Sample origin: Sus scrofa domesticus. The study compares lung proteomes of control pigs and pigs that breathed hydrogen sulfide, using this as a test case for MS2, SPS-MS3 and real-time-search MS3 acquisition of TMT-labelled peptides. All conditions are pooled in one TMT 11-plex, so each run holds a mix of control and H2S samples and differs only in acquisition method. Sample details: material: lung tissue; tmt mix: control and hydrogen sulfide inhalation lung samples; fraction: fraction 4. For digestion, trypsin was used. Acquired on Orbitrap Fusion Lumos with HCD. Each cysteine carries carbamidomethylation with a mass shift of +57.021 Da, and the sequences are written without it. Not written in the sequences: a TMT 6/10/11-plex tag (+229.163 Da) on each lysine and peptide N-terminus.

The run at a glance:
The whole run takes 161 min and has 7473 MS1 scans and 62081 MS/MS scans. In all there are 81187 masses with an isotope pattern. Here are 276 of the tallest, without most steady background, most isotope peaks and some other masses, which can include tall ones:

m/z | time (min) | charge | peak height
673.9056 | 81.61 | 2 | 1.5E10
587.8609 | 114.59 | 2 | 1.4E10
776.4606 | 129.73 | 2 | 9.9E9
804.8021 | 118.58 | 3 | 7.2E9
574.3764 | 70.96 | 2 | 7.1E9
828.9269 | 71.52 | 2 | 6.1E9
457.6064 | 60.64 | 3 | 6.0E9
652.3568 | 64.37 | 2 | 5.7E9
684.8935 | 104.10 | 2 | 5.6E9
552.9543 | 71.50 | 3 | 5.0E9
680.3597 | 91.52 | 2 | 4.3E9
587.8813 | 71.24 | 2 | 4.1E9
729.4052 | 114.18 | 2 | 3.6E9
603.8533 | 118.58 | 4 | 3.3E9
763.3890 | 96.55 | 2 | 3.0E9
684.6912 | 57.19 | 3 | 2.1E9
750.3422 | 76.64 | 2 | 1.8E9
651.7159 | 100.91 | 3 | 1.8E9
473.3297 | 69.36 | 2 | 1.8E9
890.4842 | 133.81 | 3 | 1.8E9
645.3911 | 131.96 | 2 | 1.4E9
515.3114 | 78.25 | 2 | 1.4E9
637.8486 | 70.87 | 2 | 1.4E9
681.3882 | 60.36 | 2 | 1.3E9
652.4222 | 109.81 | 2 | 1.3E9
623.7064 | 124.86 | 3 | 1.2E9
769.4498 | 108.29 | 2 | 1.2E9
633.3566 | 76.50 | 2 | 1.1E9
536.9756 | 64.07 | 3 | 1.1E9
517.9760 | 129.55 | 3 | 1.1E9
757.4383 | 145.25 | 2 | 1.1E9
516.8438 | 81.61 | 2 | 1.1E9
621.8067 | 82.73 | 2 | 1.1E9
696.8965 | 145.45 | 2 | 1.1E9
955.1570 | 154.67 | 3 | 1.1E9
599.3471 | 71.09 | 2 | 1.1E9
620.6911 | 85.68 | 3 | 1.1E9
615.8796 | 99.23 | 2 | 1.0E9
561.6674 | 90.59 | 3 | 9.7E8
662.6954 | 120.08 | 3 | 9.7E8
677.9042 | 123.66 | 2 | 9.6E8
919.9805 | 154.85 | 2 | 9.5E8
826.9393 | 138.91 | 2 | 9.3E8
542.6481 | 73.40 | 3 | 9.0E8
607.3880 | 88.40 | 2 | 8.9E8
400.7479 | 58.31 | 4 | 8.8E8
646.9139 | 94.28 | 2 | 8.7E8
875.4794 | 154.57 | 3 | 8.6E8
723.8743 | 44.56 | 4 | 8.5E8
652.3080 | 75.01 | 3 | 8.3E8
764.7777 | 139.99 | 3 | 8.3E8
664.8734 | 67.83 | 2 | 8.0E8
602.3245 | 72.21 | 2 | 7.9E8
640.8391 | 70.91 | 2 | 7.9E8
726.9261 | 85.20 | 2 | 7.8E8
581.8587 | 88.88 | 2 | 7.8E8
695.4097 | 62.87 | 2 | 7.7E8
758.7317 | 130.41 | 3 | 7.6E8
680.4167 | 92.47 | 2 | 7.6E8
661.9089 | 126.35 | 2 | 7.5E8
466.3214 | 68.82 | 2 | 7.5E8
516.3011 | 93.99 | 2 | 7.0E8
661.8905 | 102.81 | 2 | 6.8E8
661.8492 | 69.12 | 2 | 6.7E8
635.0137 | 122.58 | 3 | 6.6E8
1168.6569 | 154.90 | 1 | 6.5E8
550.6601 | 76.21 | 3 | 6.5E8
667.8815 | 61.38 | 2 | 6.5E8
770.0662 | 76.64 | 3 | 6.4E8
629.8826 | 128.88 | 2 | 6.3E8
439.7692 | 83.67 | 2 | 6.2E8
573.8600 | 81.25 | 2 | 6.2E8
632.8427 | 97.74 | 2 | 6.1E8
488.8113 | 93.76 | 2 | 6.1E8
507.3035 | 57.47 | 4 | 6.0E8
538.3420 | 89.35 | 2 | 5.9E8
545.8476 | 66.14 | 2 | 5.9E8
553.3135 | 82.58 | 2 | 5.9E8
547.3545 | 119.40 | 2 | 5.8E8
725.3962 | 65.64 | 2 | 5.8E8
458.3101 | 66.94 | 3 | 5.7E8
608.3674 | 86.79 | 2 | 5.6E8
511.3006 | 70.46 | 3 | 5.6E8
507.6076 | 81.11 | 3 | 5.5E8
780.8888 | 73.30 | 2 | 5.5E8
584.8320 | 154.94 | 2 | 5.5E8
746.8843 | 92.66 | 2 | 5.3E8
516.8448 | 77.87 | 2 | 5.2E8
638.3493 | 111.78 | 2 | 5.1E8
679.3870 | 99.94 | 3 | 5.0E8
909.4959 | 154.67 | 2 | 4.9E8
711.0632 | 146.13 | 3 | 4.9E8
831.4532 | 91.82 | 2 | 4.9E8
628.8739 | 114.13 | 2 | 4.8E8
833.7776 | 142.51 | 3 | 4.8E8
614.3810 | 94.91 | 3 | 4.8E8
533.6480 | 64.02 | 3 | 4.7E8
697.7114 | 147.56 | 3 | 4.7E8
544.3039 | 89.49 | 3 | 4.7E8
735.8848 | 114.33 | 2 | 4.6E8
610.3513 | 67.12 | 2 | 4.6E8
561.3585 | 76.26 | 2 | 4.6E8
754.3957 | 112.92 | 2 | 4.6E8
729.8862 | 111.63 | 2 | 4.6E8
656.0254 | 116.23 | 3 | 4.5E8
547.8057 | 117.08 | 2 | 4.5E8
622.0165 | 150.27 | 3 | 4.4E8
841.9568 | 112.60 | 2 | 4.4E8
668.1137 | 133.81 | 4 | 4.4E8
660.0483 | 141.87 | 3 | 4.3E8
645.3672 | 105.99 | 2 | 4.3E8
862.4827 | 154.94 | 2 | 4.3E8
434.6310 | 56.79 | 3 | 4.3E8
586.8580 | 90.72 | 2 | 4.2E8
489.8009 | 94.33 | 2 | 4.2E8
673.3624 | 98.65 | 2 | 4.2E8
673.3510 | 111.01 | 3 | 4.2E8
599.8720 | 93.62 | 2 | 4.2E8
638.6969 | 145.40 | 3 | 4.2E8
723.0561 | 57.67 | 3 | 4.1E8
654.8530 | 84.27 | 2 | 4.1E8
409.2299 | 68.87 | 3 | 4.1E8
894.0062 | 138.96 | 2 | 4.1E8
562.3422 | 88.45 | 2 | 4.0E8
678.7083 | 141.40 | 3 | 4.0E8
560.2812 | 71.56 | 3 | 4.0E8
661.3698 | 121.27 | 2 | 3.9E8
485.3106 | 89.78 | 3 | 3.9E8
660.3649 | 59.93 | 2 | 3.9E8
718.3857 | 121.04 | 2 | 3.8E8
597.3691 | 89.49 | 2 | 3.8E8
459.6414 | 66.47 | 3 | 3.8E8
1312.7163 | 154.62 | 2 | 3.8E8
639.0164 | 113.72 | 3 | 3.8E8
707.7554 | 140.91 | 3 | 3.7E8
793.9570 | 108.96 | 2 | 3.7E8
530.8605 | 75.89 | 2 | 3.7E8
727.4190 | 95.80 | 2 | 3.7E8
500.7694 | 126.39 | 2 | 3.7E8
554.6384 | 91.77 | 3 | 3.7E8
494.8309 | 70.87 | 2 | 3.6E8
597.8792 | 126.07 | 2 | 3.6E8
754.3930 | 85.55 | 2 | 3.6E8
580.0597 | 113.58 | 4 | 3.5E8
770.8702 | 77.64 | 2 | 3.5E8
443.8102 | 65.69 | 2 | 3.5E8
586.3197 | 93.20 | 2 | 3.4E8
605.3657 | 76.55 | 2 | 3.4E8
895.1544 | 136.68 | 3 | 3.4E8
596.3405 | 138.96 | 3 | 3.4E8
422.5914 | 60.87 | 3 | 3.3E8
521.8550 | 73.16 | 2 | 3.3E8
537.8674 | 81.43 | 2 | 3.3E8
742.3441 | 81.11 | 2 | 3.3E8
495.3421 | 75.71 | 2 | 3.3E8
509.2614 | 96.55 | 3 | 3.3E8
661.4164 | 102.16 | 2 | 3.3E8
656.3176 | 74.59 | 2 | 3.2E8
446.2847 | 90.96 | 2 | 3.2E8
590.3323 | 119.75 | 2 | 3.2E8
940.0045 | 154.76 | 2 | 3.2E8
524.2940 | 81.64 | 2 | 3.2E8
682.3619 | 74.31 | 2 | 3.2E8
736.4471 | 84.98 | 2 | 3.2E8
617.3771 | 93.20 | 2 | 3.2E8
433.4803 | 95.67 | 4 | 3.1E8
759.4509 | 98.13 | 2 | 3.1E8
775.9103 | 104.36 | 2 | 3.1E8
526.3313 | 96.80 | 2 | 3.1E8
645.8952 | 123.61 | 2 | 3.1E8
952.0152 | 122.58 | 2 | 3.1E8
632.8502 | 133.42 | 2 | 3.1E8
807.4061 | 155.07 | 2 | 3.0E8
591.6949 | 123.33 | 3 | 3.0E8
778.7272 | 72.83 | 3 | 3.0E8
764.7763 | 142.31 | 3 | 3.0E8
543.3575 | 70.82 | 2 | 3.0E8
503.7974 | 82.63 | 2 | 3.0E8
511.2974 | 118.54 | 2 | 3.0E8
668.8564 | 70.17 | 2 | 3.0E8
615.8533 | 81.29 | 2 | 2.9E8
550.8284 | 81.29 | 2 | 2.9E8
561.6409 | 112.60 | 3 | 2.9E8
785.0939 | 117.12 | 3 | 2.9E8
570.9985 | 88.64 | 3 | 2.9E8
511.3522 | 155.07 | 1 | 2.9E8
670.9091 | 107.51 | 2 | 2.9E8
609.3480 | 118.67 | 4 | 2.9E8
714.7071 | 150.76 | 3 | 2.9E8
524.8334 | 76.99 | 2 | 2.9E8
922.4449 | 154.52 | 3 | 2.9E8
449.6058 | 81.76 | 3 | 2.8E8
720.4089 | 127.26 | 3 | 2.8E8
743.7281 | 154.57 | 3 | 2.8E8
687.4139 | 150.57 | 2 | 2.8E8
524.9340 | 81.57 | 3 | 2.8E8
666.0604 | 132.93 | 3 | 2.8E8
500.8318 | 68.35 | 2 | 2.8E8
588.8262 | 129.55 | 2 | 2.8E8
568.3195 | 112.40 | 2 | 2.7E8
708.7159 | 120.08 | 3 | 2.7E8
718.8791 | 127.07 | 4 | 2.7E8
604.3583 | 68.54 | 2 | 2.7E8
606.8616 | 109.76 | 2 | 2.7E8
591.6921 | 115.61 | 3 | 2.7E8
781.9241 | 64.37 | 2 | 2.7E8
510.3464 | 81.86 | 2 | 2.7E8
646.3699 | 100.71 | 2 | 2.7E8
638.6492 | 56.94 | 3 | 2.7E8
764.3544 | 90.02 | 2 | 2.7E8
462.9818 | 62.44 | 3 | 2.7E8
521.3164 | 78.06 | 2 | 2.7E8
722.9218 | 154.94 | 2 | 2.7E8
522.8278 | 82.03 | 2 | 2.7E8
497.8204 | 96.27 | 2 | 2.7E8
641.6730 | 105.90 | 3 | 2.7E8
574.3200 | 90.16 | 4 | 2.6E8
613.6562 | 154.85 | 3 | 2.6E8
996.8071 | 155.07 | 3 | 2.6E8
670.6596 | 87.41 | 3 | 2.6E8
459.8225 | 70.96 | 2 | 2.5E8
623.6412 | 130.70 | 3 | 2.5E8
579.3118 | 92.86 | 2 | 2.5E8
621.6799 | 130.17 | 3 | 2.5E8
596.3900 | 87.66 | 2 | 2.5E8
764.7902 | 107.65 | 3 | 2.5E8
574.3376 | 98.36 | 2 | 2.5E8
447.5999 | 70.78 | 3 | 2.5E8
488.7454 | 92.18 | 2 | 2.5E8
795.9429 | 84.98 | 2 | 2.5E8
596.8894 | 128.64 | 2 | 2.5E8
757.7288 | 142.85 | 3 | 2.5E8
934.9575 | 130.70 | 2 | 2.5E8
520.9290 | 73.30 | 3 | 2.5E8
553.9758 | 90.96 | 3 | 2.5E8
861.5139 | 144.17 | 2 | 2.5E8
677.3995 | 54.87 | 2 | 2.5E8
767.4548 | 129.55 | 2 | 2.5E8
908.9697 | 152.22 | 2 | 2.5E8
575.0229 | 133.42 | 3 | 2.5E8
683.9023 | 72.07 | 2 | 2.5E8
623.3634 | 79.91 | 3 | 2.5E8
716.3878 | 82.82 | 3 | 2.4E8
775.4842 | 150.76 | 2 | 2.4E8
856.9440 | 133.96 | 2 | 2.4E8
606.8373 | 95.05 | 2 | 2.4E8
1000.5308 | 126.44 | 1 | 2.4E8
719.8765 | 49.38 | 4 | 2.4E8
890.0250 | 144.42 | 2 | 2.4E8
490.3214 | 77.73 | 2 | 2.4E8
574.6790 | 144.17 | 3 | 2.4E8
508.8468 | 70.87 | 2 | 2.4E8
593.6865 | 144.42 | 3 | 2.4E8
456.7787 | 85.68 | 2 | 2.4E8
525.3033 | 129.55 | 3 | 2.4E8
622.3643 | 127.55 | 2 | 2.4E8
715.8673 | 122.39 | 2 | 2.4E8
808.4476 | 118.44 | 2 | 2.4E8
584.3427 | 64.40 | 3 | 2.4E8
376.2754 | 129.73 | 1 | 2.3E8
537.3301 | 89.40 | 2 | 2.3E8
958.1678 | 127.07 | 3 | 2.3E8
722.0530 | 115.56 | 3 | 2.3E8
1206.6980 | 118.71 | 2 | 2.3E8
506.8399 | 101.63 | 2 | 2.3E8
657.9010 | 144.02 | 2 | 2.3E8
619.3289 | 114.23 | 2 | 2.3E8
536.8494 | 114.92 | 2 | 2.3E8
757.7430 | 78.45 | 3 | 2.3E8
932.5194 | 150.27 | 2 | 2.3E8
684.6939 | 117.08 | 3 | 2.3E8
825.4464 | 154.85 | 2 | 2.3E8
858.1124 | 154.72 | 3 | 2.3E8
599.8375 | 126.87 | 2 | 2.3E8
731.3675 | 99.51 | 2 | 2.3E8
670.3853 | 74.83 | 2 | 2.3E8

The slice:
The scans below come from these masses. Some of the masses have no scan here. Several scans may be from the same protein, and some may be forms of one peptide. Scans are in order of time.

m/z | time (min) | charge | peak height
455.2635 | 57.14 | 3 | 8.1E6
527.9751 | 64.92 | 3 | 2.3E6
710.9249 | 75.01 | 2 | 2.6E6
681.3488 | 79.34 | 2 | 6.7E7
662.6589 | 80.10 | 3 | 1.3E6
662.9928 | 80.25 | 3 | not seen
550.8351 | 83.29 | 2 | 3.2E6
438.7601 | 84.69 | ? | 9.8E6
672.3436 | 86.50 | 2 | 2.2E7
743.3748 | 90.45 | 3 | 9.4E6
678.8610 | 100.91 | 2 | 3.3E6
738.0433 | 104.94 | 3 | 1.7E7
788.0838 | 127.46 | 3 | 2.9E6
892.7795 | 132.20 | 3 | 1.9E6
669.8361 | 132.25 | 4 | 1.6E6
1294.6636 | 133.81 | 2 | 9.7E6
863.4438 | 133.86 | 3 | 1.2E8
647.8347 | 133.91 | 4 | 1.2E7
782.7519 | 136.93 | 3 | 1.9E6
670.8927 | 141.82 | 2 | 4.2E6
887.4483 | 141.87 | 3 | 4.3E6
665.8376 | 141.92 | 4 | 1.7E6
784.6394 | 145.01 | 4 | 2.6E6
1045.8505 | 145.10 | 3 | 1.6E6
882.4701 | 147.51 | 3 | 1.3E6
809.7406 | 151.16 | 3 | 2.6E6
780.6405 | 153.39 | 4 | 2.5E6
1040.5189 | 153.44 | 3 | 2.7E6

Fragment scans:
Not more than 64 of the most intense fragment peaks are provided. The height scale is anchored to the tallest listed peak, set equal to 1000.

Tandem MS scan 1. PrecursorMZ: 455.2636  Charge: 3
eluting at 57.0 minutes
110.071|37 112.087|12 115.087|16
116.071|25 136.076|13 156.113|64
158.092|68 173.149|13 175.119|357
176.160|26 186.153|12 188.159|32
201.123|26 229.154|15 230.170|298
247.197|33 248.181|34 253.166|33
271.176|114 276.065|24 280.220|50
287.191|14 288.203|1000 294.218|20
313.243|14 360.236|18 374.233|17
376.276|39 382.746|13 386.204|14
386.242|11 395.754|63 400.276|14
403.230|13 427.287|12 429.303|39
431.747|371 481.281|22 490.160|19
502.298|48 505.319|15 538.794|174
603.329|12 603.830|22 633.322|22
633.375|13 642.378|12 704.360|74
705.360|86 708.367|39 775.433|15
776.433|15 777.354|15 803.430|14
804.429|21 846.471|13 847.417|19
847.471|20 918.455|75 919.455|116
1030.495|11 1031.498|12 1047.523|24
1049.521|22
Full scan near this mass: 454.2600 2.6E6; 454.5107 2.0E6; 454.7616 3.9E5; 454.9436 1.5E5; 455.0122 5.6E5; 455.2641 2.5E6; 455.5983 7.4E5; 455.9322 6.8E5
Assigned peaks: 112.087 imm R-NH3; 158.092 y1-NH3; 175.119 y1; 230.170 whole tag; 271.176 y2-NH3; 276.065 int. CD; 288.203 y2; 294.218 b1 2+; 374.233 b2 2+; 386.204 y3-NH3; 403.230 y3; 431.747 b3 2+; 481.281 b4 2+; 490.160 int. CDVD; 502.298 y4; 538.794 b5 2+; 777.354 y6
First choice: KCDVDIR
Match confidence: confident

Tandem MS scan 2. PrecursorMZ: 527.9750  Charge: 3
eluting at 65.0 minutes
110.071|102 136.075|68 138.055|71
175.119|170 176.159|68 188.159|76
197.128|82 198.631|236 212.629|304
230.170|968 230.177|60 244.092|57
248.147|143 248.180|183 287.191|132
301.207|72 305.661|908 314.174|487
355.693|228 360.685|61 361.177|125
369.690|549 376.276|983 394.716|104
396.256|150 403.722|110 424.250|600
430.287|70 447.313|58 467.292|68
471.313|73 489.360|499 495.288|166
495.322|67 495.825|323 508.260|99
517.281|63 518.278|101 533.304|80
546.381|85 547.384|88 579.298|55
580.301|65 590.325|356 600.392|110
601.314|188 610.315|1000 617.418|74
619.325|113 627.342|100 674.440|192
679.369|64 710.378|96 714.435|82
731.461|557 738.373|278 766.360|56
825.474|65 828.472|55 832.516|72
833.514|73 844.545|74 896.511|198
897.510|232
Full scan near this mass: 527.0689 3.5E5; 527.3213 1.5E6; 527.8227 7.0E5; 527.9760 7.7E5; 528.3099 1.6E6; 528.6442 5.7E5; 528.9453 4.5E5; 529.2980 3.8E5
Assigned peaks: 110.071 imm H; 212.629 b2 2+; 230.170 whole tag; 244.092 int. DQ; 248.147 b3 2+; 287.191 b1; 305.661 b4 2+; 360.685 b5-H2O 2+; 361.177 b5-NH3 2+; 369.690 b5 2+; 376.276 y1; 396.256 a2; 424.250 b2; 467.292 a3; 489.360 y2; 495.288 b3; 600.392 y3-NH3; 610.315 b4; 617.418 y3; 674.440 y4; 710.378 a5; 714.435 y5-NH3; 731.461 y5; 738.373 b5; 844.545 y6
First choice: GHADQLGGQLK
Match confidence: confident

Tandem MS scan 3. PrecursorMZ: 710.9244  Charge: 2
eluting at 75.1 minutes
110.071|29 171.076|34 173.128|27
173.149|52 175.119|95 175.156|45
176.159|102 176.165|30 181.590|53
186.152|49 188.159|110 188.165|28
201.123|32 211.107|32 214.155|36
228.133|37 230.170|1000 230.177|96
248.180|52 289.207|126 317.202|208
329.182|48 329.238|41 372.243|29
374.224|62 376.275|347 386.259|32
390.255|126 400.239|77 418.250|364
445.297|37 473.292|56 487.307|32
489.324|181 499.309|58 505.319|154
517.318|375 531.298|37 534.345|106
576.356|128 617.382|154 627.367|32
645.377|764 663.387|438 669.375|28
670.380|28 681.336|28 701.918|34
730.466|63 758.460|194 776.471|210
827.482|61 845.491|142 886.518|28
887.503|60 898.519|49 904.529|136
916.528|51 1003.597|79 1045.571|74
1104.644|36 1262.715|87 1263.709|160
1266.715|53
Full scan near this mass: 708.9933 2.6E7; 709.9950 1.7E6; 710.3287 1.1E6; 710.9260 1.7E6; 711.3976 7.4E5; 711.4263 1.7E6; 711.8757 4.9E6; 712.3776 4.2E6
Assigned peaks: 173.128 int. TV-CO; 201.123 int. TV; 228.133 int. VQ; 230.170 whole tag; 289.207 a1; 317.202 b1; 329.182 int. TVQ; 376.275 y1; 390.255 a2; 400.239 b2-H2O; 418.250 b2; 487.307 y2-H2O; 489.324 a3; 499.309 b3-H2O; 505.319 y2; 517.318 b3; 576.356 y3; 617.382 a4; 627.367 b4-H2O; 645.377 b4; 663.387 y4; 701.918 p-H2O 2+; 730.466 a5; 758.460 b5; 776.471 y5; 827.482 b6-H2O; 845.491 b6; 886.518 y6-H2O; 887.503 y6-NH3; 898.519 b7-H2O; 904.529 y6; 916.528 b7; 1003.597 y7; 1045.571 b8; 1104.644 y8
First choice: STVQISAEK
Match confidence: confident

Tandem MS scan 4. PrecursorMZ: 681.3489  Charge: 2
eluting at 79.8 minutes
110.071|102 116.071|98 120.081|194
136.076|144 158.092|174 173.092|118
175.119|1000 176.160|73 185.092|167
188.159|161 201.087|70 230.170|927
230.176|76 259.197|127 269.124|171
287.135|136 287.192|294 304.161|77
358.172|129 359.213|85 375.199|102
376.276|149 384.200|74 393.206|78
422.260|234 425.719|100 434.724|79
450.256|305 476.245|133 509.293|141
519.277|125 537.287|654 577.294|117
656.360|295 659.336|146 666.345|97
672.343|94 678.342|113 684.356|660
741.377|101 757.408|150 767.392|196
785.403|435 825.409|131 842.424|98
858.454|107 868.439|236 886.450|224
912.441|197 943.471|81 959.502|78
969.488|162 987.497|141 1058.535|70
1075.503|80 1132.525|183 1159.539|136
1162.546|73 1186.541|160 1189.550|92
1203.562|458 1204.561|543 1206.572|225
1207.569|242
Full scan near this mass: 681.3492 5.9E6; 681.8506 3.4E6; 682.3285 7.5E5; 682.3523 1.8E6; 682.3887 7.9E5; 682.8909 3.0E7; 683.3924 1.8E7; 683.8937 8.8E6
Assigned peaks: 120.081 imm F; 136.076 imm Y; 158.092 y1-NH3; 173.092 int. TA; 175.119 y1; 201.087 int. AE; 230.170 whole tag; 259.197 a1; 287.135 y2-NH3; 287.192 b1; 304.161 y2; 358.172 y3-NH3; 375.199 y3; 422.260 a2; 450.256 b2; 476.245 y4; 509.293 a3; 519.277 b3-H2O; 537.287 b3; 577.294 y5; 656.360 a4; 666.345 b4-H2O; 672.343 p-H2O 2+; 678.342 y6; 684.356 b4; 757.408 a5; 767.392 b5-H2O; 785.403 b5; 825.409 y7; 858.454 a6; 868.439 b6-H2O; 886.450 b6; 912.441 y8; 959.502 a7; 969.488 b7-H2O; 987.497 b7; 1058.535 b8; 1075.503 y9
First choice: GYSFTTTAER
Match confidence: confident

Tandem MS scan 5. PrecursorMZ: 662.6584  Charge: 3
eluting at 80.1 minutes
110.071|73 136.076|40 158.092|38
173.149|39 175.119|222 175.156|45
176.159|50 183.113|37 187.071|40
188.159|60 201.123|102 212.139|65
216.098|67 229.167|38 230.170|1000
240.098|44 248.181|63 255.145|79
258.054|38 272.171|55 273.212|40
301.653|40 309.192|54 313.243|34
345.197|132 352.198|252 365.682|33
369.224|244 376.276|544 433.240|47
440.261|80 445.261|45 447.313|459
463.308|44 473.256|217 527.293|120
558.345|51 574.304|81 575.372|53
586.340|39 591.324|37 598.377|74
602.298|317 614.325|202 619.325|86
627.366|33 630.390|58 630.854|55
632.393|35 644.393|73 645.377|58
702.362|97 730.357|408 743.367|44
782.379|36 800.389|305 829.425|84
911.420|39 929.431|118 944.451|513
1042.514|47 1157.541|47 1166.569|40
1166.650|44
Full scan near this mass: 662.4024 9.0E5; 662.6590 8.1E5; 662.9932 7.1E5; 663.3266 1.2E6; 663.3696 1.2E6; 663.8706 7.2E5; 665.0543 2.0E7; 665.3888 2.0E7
Assigned peaks: 158.092 y1-NH3; 175.119 y1; 187.071 int. EG; 230.170 whole tag; 255.145 y2-NH3; 272.171 y2; 345.197 b1; 352.198 y3-NH3; 369.224 y3; 440.261 y4; 445.261 a2; 473.256 b2; 527.293 y5; 574.304 a3; 602.298 b3; 614.325 y6; 702.362 a4; 730.357 b4; 743.367 y7; 782.379 y8-H2O; 800.389 y8; 829.425 b5; 911.420 y9-H2O; 929.431 y9; 944.451 b6; 1042.514 y10; 1157.541 y11
First choice: DQEQVDLEGESSAPPR
Match confidence: confident

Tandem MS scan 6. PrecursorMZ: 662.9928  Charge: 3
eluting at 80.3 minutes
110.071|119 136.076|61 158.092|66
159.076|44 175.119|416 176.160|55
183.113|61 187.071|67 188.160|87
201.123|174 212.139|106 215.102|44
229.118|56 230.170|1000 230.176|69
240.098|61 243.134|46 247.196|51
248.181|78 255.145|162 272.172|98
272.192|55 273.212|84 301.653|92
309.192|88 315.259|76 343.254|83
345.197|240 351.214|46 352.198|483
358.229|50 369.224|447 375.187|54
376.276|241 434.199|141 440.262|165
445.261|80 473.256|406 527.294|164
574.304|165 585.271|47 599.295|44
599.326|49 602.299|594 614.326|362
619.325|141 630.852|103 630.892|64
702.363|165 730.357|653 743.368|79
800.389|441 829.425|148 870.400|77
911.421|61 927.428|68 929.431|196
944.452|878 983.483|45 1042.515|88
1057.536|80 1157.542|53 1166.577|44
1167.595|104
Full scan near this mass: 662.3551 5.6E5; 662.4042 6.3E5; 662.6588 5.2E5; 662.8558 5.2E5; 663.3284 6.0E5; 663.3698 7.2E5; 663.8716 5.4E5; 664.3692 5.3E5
Assigned peaks: 158.092 y1-NH3; 159.076 int. SA; 175.119 y1; 187.071 int. EG; 201.123 int. DL-CO; 215.102 int. VD; 229.118 int. DL; 230.170 whole tag; 243.134 int. LE; 255.145 y2-NH3; 272.172 y2; 345.197 b1; 351.214 y3-H2O; 352.198 y3-NH3; 369.224 y3; 440.262 y4; 445.261 a2; 473.256 b2; 527.294 y5; 574.304 a3; 585.271 b3-NH3; 602.299 b3; 614.326 y6; 702.363 a4; 730.357 b4; 743.368 y7; 800.389 y8; 829.425 b5; 911.421 y9-H2O; 927.428 b6-NH3; 929.431 y9; 944.452 b6; 1042.515 y10; 1057.536 b7; 1157.542 y11
First choice: DQEQVDLEGESSAPPR as its M+1 isotope
Match confidence: confident

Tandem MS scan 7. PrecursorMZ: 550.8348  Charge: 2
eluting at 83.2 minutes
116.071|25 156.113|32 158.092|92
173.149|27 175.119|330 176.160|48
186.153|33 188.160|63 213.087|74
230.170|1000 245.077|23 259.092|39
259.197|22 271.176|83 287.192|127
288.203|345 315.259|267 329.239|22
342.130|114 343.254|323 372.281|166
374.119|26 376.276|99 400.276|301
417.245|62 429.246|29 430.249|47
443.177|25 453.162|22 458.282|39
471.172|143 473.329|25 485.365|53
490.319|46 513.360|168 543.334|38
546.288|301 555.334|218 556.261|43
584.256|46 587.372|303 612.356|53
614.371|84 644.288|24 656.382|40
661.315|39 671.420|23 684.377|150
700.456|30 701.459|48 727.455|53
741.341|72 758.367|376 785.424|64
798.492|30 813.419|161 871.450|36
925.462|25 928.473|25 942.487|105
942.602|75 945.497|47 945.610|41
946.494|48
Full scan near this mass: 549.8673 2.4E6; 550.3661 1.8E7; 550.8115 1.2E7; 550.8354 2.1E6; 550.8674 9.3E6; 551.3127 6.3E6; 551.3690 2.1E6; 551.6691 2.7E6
Assigned peaks: 158.092 y1-NH3; 175.119 y1; 230.170 whole tag; 430.249 b2; 543.334 b3; 614.371 b4; 671.420 y7; 727.455 b5; 798.492 b6
First choice: AELALAAGR
Match confidence: probable
Apparently also in the isolation window: IPDEELR, charge 2, m/z 550.81; its peaks: 288.203 y2; 417.245 y3; 546.288 y4; 555.334 b3; 661.315 y5; 684.377 b4; 758.367 y6; 813.419 b5

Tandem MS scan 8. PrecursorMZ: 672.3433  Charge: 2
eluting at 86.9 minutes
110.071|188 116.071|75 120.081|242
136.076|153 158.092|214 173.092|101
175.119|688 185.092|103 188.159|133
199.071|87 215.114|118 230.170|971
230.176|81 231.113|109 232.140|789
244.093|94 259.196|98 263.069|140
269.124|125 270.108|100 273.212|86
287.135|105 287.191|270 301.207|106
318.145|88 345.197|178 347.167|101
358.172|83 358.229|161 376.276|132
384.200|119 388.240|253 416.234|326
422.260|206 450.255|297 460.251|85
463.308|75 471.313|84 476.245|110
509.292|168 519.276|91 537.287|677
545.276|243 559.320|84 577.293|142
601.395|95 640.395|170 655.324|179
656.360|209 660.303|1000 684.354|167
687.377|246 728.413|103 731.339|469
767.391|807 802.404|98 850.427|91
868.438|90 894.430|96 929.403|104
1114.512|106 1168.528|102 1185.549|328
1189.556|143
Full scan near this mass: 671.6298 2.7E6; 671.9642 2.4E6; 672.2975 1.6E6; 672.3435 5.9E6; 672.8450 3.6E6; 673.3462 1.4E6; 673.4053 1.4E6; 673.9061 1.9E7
Relative to scan 4, the neutral mass is about 18.01 Da lighter. Shared peaks include scan 4's b1, b2, b3, b4, y1, y4 and y5. Moved by the same mass: that scan's b5 to 767.391, b6 to 868.438, y8 to 894.430.
Assigned peaks: 120.081 imm F; 136.076 imm Y; 158.092 y1-NH3; 175.119 y1; 230.170 whole tag; 259.196 a1; 287.135 y2-NH3; 287.191 b1; 318.145 int. SFT[Dehydrated]; 358.172 y3-NH3; 422.260 a2; 450.255 b2; 476.245 y4; 509.292 a3; 519.276 b3-H2O; 537.287 b3; 577.293 y5; 656.360 a4; 684.354 b4; 767.391 b5; 850.427 b6-H2O; 868.438 b6; 894.430 y8
First choice: GYSFT[Dehydrated]TTAER
Match confidence: probable

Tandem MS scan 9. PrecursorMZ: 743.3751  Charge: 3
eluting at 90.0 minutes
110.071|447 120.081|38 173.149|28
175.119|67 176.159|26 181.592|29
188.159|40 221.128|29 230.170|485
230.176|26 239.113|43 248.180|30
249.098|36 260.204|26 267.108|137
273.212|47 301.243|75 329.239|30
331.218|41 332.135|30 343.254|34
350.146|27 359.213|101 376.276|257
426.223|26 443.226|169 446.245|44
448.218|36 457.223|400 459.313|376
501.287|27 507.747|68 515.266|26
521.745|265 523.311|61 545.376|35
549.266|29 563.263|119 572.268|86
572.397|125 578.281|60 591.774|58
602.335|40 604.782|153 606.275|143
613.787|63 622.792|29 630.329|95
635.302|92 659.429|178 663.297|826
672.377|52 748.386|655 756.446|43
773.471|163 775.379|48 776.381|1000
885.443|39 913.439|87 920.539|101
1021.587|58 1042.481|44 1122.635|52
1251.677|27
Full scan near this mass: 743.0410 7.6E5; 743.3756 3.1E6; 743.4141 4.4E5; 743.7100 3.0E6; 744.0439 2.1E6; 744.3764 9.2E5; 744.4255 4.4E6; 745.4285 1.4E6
Assigned peaks: 110.071 imm H; 120.081 imm F; 230.170 whole tag; 239.113 int. HE-CO; 249.098 int. HE-H2O; 267.108 int. HE; 331.218 a1; 359.213 b1; 376.276 y1; 446.245 b2; 448.218 b6-H2O 2+; 457.223 b6 2+; 459.313 y2-CH4SO; 521.745 b7 2+; 523.311 y2; 563.263 b8-H2O 2+; 572.268 b8 2+; 572.397 y3-CH4SO; 578.281 a3; 606.275 b3; 613.787 b9-H2O 2+; 622.792 b9 2+; 635.302 a4; 659.429 y4-CH4SO; 663.297 b4; 748.386 a5; 773.471 y5-CH4SO; 776.381 b5; 885.443 a6; 913.439 b6; 920.539 y6-CH4SO; 1021.587 y7-CH4SO; 1042.481 b7; 1122.635 y8-CH4SO; 1251.677 y9-CH4SO
First choice: ESCGIHETTFNSIM[Oxidation]K
Match confidence: confident

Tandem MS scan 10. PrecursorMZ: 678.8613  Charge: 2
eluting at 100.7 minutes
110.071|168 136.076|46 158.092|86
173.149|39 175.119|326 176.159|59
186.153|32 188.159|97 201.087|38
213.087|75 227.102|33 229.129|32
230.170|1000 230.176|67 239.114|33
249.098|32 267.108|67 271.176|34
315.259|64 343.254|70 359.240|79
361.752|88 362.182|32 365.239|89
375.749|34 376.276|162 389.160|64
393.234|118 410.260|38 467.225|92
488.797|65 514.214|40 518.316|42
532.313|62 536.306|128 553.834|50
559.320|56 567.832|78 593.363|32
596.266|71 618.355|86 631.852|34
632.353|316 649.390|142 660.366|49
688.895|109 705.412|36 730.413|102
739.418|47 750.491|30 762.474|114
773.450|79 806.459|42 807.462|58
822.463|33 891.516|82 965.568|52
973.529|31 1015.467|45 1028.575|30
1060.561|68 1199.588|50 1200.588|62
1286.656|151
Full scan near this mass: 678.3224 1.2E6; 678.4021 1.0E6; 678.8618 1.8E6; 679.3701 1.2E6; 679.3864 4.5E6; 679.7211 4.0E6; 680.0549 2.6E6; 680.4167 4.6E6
Assigned peaks: 158.092 y1-NH3; 175.119 y1; 230.170 whole tag; 315.259 a1; 343.254 b1; 705.412 b5; 806.459 b6
First choice: LFSGATMASSR
Match confidence: likely
Apparently also in the isolation window: YKPESAELTAEAIR, charge 3, m/z 679.39; its peaks: 359.240 y3; 559.320 y5; 660.366 y6; 750.491 b2; 773.450 y7; 973.529 y9; 1060.561 y10; 1286.656 y12

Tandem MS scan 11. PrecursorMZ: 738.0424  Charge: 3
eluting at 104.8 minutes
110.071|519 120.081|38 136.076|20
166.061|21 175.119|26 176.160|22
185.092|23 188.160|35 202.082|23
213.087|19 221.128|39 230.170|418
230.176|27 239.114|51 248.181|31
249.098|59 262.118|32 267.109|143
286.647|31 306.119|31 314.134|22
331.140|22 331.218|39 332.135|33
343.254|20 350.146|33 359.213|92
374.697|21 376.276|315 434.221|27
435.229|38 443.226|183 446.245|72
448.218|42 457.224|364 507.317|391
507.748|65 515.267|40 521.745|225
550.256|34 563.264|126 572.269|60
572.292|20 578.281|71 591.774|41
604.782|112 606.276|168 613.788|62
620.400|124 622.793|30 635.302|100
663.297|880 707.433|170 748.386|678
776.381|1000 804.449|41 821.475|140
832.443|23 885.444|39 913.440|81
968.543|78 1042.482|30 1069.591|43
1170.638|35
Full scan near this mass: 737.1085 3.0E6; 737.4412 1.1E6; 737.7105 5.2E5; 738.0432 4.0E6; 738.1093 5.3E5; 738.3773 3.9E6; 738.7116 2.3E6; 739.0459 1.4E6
Compared with scan 9, this peptide measures about 16.00 Da lighter. Recurring here: that scan's b5, b6, b6 2+, b7, b7 2+, b8 2+, b9 2+ and y1. Shifted by that mass: scan 9's y2 to 507.317.
Assigned peaks: 110.071 imm H; 120.081 imm F; 202.082 int. NS; 230.170 whole tag; 239.114 int. HE-CO; 249.098 int. HE-H2O; 262.118 int. FN; 267.109 int. HE; 331.218 a1; 359.213 b1; 376.276 y1; 446.245 b2; 448.218 b6-H2O 2+; 457.224 b6 2+; 507.317 y2; 521.745 b7 2+; 563.264 b8-H2O 2+; 572.269 b8 2+; 578.281 a3; 606.276 b3; 613.788 b9-H2O 2+; 620.400 y3; 622.793 b9 2+; 635.302 a4; 663.297 b4; 707.433 y4; 748.386 a5; 776.381 b5; 804.449 y5-NH3; 821.475 y5; 885.444 a6; 913.440 b6; 968.543 y6; 1042.482 b7; 1069.591 y7; 1170.638 y8
First choice: ESCGIHETTFNSIMK
Match confidence: confident

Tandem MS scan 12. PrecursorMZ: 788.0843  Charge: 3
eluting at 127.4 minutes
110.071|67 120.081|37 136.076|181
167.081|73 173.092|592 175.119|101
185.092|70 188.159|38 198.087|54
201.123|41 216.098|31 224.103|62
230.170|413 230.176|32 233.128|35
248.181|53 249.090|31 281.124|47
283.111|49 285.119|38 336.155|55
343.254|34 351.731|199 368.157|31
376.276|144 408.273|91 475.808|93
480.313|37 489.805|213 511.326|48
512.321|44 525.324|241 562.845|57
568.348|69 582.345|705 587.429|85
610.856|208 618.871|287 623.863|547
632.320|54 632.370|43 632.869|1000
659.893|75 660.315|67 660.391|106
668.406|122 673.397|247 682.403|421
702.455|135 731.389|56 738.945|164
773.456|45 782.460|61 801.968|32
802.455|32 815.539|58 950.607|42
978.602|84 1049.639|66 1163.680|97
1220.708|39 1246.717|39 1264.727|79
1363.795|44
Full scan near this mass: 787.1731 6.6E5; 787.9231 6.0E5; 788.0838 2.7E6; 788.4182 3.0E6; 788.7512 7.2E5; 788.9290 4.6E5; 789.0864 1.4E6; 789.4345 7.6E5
Assigned peaks: 136.076 imm Y; 173.092 y2; 198.087 int. NT-H2O; 201.123 int. TV; 216.098 int. NT; 230.170 whole tag; 249.090 int. TM[Oxidation]; 336.155 y3; 351.731 b2 2+; 408.273 b3 2+; 489.805 b4 2+; 525.324 b5 2+; 582.345 b6 2+; 587.429 b1; 623.863 b7-H2O 2+; 632.869 b7 2+; 673.397 b8-H2O 2+; 682.403 b8 2+; 702.455 b2; 738.945 b9 2+; 773.456 b10-H2O 2+; 782.460 b10 2+; 801.968 b11-H2O 2+; 802.455 b11-NH3 2+; 815.539 b3; 950.607 a4; 978.602 b4; 1049.639 b5; 1163.680 b6; 1246.717 b7-H2O; 1264.727 b7; 1363.795 b8
First choice: KDLYANTVLSGGTTM[Oxidation]YPG
Match confidence: confident

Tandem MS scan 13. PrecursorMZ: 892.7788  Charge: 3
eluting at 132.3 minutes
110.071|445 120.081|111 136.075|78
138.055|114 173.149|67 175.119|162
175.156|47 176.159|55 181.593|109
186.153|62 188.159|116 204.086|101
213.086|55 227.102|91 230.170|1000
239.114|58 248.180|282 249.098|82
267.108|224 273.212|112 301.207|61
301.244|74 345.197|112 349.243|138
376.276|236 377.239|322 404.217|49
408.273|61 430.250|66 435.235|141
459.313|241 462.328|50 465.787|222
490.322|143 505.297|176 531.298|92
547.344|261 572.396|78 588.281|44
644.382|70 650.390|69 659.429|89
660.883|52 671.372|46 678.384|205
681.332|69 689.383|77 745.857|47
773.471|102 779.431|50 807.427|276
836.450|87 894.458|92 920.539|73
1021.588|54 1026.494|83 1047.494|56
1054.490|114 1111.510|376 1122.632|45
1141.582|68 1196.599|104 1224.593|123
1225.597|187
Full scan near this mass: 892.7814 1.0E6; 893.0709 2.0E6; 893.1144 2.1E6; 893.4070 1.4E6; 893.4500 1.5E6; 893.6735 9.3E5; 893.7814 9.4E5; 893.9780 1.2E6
Relative to scan 9, the neutral mass is about 448.21 Da heavier. Recurring here: scan 9's y1. Moved by the same mass: that scan's b1 to 807.427 (b5 here), b2 to 894.458 (b6 here), b3 to 1054.490 (b7 here), b4 to 1111.510 (b8 here), b5 to 1224.593 (b9 here).
Assigned peaks: 110.071 imm H; 120.081 imm F; 230.170 whole tag; 349.243 a1; 376.276 y1; 377.239 b1; 459.313 y2-CH4SO; 462.328 a2; 490.322 b2; 505.297 y2-H2O; 547.344 b3; 572.396 y3-CH4SO; 650.390 a4; 659.429 y4-CH4SO; 678.384 b4; 681.332 b10 2+; 745.857 b11 2+; 773.471 y5-CH4SO; 779.431 a5; 807.427 b5; 894.458 b6; 920.539 y6-CH4SO; 1021.588 y7-CH4SO; 1026.494 a7; 1054.490 b7; 1111.510 b8; 1122.632 y8-CH4SO; 1196.599 a9; 1224.593 b9
First choice: FLGMESCGIHETTFNSIM[Oxidation]K
Match confidence: confident

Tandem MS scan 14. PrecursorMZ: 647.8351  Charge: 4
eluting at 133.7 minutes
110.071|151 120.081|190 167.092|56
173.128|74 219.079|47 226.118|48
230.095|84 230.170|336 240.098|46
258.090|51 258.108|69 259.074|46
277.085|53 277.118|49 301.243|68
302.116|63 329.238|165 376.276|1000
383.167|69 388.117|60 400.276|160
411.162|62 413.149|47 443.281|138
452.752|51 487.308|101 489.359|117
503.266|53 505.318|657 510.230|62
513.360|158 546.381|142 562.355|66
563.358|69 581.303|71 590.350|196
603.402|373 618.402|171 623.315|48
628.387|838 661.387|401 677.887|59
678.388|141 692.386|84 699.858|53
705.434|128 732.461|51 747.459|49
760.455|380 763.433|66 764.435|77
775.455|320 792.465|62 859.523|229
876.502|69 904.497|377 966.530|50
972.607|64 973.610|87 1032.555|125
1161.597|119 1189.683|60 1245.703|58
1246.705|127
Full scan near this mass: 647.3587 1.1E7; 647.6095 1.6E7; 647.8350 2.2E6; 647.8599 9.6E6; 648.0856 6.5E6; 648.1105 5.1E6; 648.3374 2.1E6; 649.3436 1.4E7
Assigned peaks: 120.081 imm F; 219.079 int. M[Oxidation]A; 230.170 whole tag; 240.098 int. EQ-H2O; 258.108 int. EQ; 259.074 int. EM[Oxidation]-H2O; 277.085 int. EM[Oxidation]; 277.118 int. FE; 301.243 a1; 329.238 b1; 376.276 y1; 400.276 b2; 487.308 y2-H2O; 505.318 y2; 513.360 b3; 618.402 y3; 628.387 b4; 705.434 y4; 747.459 a5; 775.455 b5; 792.465 y5; 876.502 a6; 904.497 b6; 966.530 y7; 1032.555 b7; 1161.597 b8
First choice: VALDFEQEM[Oxidation]ATAASSSSLEK
Match confidence: confident

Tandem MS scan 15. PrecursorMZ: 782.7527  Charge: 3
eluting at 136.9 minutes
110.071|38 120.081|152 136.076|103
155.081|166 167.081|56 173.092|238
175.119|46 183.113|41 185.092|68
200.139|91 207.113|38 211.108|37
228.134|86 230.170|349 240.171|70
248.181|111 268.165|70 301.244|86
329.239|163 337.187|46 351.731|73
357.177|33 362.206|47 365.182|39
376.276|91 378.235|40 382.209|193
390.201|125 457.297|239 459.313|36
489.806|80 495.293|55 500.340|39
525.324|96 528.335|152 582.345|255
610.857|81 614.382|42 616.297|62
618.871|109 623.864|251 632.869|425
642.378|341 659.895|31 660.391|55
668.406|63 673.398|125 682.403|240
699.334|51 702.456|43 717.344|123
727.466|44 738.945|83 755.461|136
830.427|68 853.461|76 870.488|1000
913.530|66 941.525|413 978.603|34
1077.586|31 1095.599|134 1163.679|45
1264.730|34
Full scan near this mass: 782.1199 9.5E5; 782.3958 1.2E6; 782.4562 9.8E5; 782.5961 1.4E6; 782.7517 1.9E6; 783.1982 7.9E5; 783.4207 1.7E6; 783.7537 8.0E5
Relative to scan 12, the neutral mass is about 15.99 Da lighter. Shared peaks include scan 12's b5 2+, b6, b6 2+, b7, b7 2+, b8 2+, b9 2+ and y2.
Assigned peaks: 136.076 imm Y; 155.081 y2-H2O; 173.092 y2; 230.170 whole tag; 351.731 b2 2+; 489.806 b4 2+; 525.324 b5 2+; 582.345 b6 2+; 623.864 b7-H2O 2+; 632.869 b7 2+; 673.398 b8-H2O 2+; 682.403 b8 2+; 702.456 b2; 738.945 b9 2+; 978.603 b4; 1163.679 b6; 1264.730 b7
First choice: KDLYANTVLSGGTTMYPG
Match confidence: probable

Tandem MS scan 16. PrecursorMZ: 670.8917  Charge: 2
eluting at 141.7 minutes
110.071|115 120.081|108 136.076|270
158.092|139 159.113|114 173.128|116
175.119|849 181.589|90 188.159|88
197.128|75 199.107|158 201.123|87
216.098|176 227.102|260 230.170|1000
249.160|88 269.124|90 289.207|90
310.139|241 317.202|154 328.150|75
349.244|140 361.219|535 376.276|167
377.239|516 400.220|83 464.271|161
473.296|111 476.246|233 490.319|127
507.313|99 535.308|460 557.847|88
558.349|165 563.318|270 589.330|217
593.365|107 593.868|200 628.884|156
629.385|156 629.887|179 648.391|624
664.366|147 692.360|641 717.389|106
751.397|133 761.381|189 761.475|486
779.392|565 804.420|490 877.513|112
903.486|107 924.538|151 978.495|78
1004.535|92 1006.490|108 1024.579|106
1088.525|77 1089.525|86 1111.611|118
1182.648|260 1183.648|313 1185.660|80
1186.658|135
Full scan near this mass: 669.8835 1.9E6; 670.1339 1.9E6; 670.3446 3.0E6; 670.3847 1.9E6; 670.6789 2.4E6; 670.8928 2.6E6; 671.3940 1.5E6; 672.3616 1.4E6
Assigned peaks: 120.081 imm F; 136.076 imm Y; 158.092 y1-NH3; 175.119 y1; 230.170 whole tag; 289.207 a1; 317.202 b1; 400.220 y3-NH3; 464.271 b2; 507.313 a3; 535.308 b3; 648.391 b4; 761.475 b5; 877.513 y7; 924.538 b6; 1024.579 y8
First choice: SFAILYLER
Match confidence: confident
Apparently also in the isolation window: FWESPETVSQLDSVR, charge 3, m/z 670.34; its peaks: 361.219 y3; 476.246 y4; 563.318 b2; 589.330 y5; 692.360 b3; 717.389 y6; 779.392 b4; 804.420 y7; 903.486 y8; 1004.535 y9

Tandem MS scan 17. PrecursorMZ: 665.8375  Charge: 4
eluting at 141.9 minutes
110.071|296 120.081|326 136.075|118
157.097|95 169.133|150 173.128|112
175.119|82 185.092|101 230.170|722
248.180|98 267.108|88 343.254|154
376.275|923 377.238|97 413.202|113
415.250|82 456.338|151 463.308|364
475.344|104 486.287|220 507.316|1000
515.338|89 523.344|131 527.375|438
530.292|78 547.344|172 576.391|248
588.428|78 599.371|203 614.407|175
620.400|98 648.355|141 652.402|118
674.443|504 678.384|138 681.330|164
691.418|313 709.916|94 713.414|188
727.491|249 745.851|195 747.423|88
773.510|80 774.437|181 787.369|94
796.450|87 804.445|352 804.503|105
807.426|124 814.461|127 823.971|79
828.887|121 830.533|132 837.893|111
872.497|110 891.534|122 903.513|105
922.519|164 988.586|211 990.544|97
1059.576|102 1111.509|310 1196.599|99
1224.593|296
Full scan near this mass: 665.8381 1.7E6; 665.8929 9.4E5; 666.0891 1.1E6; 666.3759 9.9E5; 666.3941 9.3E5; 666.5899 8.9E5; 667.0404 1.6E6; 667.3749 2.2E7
Relative to scan 13, this peptide measures about 15.99 Da lighter. Shared peaks include scan 13's b3, b4, b5, b8, b9, b10 2+, b11 2+ and y1.
Assigned peaks: 110.071 imm H; 120.081 imm F; 230.170 whole tag; 376.275 y1; 377.238 b1; 507.316 y2; 547.344 b3; 620.400 y3; 678.384 b4; 681.330 b10 2+; 745.851 b11 2+; 787.369 b12-H2O 2+; 804.445 y5-NH3; 807.426 b5; 837.893 b13-H2O 2+; 1111.509 b8; 1196.599 a9; 1224.593 b9
First choice: FLGMESCGIHETTFNSIMK
Match confidence: confident

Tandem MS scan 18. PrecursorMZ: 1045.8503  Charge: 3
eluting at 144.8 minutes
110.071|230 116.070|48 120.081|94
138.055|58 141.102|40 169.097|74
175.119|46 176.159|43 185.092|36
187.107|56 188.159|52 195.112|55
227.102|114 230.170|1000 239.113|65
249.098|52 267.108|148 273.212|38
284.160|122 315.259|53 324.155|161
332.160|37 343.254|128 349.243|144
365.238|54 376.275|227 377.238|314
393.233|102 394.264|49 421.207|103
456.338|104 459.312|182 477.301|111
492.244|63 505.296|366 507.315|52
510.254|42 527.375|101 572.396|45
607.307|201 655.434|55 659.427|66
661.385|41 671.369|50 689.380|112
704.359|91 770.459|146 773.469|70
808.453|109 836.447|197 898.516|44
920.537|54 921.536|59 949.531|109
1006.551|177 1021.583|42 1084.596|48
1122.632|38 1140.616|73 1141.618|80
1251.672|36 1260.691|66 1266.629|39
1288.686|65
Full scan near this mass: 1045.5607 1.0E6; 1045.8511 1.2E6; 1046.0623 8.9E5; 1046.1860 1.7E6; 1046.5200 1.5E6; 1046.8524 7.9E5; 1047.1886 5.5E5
Against scan 13, this peptide measures about 459.21 Da heavier. Shared peaks include scan 13's b1 and y1. Moved by the same mass: scan 13's b2 to 949.531 (b6 here), b3 to 1006.551 (b7 here).
Assigned peaks: 110.071 imm H; 120.081 imm F; 230.170 whole tag; 332.160 int. PSF; 349.243 a1; 376.275 y1; 377.238 b1; 477.301 a2; 505.296 b2; 507.315 y2; 661.385 a4; 671.369 b4-H2O; 689.380 b4; 808.453 a5; 836.447 b5; 921.536 a6; 949.531 b6; 1006.551 b7
First choice: FQPSFLGM[Oxidation]ESCGIHETTFNSIMK
Match confidence: likely
Next best: FQPSFLGMESCGIHETTFNSIM[Oxidation]K (unlikely)

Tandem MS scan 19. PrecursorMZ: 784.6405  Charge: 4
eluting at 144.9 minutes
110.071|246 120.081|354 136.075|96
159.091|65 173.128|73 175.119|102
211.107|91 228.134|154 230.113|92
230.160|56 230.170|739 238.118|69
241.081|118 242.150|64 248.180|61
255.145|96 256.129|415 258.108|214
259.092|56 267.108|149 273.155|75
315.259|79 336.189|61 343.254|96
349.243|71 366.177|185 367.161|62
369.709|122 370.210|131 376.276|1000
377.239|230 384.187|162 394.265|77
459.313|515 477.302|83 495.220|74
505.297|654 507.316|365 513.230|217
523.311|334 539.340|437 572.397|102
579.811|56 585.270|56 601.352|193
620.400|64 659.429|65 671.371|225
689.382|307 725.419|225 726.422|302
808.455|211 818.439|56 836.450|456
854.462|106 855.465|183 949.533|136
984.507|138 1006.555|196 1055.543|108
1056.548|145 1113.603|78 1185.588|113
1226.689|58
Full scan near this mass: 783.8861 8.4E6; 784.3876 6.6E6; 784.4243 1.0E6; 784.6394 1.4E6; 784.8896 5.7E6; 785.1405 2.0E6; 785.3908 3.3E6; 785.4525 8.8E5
Against scan 13, this peptide measures about 459.22 Da heavier. Shared peaks include that scan's b1 and y1. Moved by the same mass: scan 13's b2 to 949.533 (b6 here), b3 to 1006.555 (b7 here).
Assigned peaks: 110.071 imm H; 120.081 imm F; 230.170 whole tag; 349.243 a1; 376.276 y1; 377.239 b1; 477.302 a2; 505.297 b2; 507.316 y2; 620.400 y3; 671.371 b4-H2O; 689.382 b4; 808.455 a5; 818.439 b5-H2O; 836.450 b5; 949.533 b6; 1006.555 b7
First choice: FQPSFLGM[Oxidation]ESCGIHETTFNSIMK
Match confidence: probable

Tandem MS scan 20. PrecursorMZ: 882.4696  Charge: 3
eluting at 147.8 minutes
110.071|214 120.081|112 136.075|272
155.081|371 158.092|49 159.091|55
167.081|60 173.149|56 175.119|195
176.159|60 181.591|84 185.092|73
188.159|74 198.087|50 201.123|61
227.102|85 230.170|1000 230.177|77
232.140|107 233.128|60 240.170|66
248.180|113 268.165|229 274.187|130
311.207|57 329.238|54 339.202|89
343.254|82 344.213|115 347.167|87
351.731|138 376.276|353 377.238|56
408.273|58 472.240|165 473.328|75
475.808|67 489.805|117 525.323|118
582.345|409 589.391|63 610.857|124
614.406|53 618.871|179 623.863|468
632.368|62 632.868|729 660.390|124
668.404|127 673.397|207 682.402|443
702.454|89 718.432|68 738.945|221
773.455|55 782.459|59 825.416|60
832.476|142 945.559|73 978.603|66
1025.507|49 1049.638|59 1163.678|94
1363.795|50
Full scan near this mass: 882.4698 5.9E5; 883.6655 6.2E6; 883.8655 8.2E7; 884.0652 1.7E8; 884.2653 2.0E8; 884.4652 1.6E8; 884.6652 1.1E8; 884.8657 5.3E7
Compared with scan 15, this peptide measures about 299.15 Da heavier. The peaks in common include that scan's b4, b4 2+, b5 2+, b6, b6 2+, b7 2+, b8 2+ and b9 2+. Shifted by that mass: that scan's y2 to 472.240 (y5 here).
Assigned peaks: 136.075 imm Y; 155.081 int. PG; 201.123 int. TV; 230.170 whole tag; 268.165 int. PGI; 339.202 int. PGIA; 351.731 b2 2+; 408.273 b3 2+; 472.240 y5; 489.805 b4 2+; 525.323 b5 2+; 582.345 b6 2+; 623.863 b7-H2O 2+; 632.868 b7 2+; 673.397 b8-H2O 2+; 682.402 b8 2+; 702.454 b2; 738.945 b9 2+; 773.455 b10-H2O 2+; 782.459 b10 2+; 978.603 b4; 1049.638 b5; 1163.678 b6; 1363.795 b8
First choice: KDLYANTVLSGGTTMYPGIAD
Match confidence: confident

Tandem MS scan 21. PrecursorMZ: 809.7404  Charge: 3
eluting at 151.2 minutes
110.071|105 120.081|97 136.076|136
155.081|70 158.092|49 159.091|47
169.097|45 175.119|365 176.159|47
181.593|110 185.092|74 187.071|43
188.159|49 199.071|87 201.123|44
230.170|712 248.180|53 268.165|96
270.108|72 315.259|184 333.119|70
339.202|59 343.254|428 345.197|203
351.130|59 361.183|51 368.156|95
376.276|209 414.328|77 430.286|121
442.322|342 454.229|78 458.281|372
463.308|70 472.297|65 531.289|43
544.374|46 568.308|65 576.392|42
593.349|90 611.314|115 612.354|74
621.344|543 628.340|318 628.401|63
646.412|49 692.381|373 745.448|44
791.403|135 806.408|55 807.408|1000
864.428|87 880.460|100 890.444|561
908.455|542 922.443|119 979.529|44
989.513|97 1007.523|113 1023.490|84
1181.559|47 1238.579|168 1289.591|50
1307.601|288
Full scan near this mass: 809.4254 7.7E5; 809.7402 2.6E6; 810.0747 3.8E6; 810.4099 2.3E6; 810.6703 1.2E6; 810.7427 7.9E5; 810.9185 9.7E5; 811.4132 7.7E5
Assigned peaks: 136.076 imm Y; 155.081 int. PG; 158.092 y1-NH3; 175.119 y1; 187.071 int. AD; 199.071 int. N[Ammonia-loss]T; 201.123 int. TV; 230.170 whole tag; 268.165 int. PGI; 270.108 int. AN[Ammonia-loss]T; 339.202 int. PGIA; 345.197 b1; 361.183 y3; 430.286 a2; 454.229 int. PGIAD; 458.281 b2; 531.289 y5; 593.349 a3; 611.314 y6-NH3; 621.344 b3; 628.340 y6; 692.381 b4; 791.403 y7; 890.444 b6; 922.443 y8; 989.513 b7; 1023.490 y9; 1181.559 y11; 1238.579 y12; 1307.601 y13-H2O
First choice: DLYAN[Ammonia-loss]TVLSGGTTMYPGIADR
Match confidence: likely

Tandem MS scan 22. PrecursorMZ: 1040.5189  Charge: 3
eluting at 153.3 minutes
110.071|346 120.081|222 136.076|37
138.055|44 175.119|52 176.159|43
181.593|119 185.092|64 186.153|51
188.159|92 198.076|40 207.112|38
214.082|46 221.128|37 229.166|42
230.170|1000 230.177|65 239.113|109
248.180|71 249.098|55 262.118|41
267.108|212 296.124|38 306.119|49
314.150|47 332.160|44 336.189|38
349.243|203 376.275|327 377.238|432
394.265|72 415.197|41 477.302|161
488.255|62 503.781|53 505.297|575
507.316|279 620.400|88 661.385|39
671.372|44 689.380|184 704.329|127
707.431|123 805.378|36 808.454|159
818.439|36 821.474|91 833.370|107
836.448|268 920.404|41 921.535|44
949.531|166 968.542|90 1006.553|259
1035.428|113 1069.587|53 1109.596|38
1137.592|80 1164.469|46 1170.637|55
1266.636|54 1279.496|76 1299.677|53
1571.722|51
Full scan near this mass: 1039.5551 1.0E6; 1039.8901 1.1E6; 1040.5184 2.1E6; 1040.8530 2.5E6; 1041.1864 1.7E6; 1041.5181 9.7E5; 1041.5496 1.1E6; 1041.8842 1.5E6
Compared with scan 19, this peptide measures about 16.00 Da lighter. The peaks in common include that scan's b2, b4, b5, b6, b7, y1, y2 and y3.
Assigned peaks: 110.071 imm H; 120.081 imm F; 185.092 int. PS; 230.170 whole tag; 239.113 int. HE-CO; 249.098 int. HE-H2O; 262.118 int. FN; 267.108 int. HE; 314.150 int. PSF-H2O; 332.160 int. PSF; 349.243 a1; 376.275 y1; 377.238 b1; 477.302 a2; 505.297 b2; 507.316 y2; 620.400 y3; 661.385 a4; 671.372 b4-H2O; 689.380 b4; 707.431 y4; 808.454 a5; 818.439 b5-H2O; 821.474 y5; 836.448 b5; 921.535 a6; 949.531 b6; 968.542 y6; 1006.553 b7; 1069.587 y7; 1109.596 a8; 1137.592 b8; 1170.637 y8; 1266.636 b9; 1299.677 y9
First choice: FQPSFLGMESCGIHETTFNSIMK
Match confidence: confident

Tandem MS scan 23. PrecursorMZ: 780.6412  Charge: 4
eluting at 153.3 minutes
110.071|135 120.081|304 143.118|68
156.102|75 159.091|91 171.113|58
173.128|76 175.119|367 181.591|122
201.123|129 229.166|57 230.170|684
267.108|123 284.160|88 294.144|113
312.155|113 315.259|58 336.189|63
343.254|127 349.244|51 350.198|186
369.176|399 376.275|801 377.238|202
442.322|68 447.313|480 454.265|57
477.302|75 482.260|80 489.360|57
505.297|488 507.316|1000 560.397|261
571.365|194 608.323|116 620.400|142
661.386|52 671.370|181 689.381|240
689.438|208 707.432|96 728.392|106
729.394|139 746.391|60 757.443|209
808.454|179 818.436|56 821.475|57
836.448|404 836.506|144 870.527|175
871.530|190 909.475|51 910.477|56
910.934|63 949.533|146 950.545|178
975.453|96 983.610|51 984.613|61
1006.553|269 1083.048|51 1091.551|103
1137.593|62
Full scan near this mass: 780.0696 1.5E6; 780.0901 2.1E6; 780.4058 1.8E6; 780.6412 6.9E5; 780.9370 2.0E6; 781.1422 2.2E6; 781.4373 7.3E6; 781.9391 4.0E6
The same neutral mass as scan 22, at another charge and at about the same time. The peaks in common include that scan's b6, b7, b8, y1, y2, y3, y4 and y5.
Assigned peaks: 110.071 imm H; 120.081 imm F; 143.118 int. LG-CO; 171.113 int. LG; 173.128 int. SI-CO; 201.123 int. SI; 230.170 whole tag; 267.108 int. HE; 349.244 a1; 376.275 y1; 377.238 b1; 477.302 a2; 505.297 b2; 507.316 y2; 620.400 y3; 661.386 a4; 671.370 b4-H2O; 689.381 b4; 707.432 y4; 808.454 a5; 818.436 b5-H2O; 821.475 y5; 836.448 b5; 910.934 b14 2+; 949.533 b6; 975.453 b15 2+; 1006.553 b7; 1137.593 b8
First choice: FQPSFLGMESCGIHETTFNSIMK
Match confidence: confident

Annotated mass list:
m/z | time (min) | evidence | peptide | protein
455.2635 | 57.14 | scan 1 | KCDVDIR | ACTB
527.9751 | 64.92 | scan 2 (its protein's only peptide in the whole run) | GHADQLGGQLK | SPNS2 (rests on one peptide)
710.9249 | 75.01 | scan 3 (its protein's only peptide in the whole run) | STVQISAEK | SPP2 (rests on one peptide)
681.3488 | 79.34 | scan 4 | GYSFTTTAER | ACTB
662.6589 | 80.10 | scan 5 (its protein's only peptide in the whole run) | DQEQVDLEGESSAPPR | DDA1 (rests on one peptide)
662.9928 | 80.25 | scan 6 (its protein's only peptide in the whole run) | DQEQVDLEGESSAPPR as its M+1 isotope | DDA1 (rests on one peptide)
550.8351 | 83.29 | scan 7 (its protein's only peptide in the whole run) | AELALAAGR | C2H2-type domain-containing protein (A0A4X1U741) (rests on one peptide)
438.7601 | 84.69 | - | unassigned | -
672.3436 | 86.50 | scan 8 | GYSFT[Dehydrated]TTAER | ACTB
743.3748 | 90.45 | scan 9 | ESCGIHETTFNSIM[Oxidation]K | ACTB
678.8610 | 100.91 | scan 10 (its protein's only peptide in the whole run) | LFSGATMASSR (uncertain) | Mitochondrial dicarboxylate carrier (A0A8D0SYR9), if the peptide is right (rests on one peptide)
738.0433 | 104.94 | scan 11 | ESCGIHETTFNSIMK | ACTB
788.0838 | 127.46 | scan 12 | KDLYANTVLSGGTTM[Oxidation]YPG | ACTB
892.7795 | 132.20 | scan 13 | FLGMESCGIHETTFNSIM[Oxidation]K | ACTB
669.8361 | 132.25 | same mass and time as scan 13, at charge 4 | FLGMESCGIHETTFNSIM[Oxidation]K | ACTB
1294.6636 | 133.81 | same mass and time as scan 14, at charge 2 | VALDFEQEM[Oxidation]ATAASSSSLEK | ACTB
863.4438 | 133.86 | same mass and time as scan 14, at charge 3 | VALDFEQEM[Oxidation]ATAASSSSLEK | ACTB
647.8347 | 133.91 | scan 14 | VALDFEQEM[Oxidation]ATAASSSSLEK | ACTB
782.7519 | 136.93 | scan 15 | KDLYANTVLSGGTTMYPG | ACTB
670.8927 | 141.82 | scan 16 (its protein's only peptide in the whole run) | SFAILYLER | C8G (rests on one peptide)
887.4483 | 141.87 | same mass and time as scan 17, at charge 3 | FLGMESCGIHETTFNSIMK | ACTB
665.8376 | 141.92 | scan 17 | FLGMESCGIHETTFNSIMK | ACTB
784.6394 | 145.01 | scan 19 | FQPSFLGM[Oxidation]ESCGIHETTFNSIMK | ACTB
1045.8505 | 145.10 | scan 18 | FQPSFLGM[Oxidation]ESCGIHETTFNSIMK (site uncertain) | ACTB
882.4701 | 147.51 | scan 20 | KDLYANTVLSGGTTMYPGIAD | ACTB
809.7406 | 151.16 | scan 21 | DLYAN[Ammonia-loss]TVLSGGTTMYPGIADR (uncertain) | ACTB, if the peptide is right
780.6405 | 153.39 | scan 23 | FQPSFLGMESCGIHETTFNSIMK | ACTB
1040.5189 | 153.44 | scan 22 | FQPSFLGMESCGIHETTFNSIMK | ACTB

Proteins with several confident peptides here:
- Scans 1, 4, 8, 9, 11, 12, 13, 14, 15, 17, 18, 19, 20, 22 and 23: 8 peptides of Actin, cytoplasmic 1 (ACTB, Q6QAQ1). These scans cover residues 197-206, 219-238 and 262-311 of its 375 residues. Scan 21 may belong here too.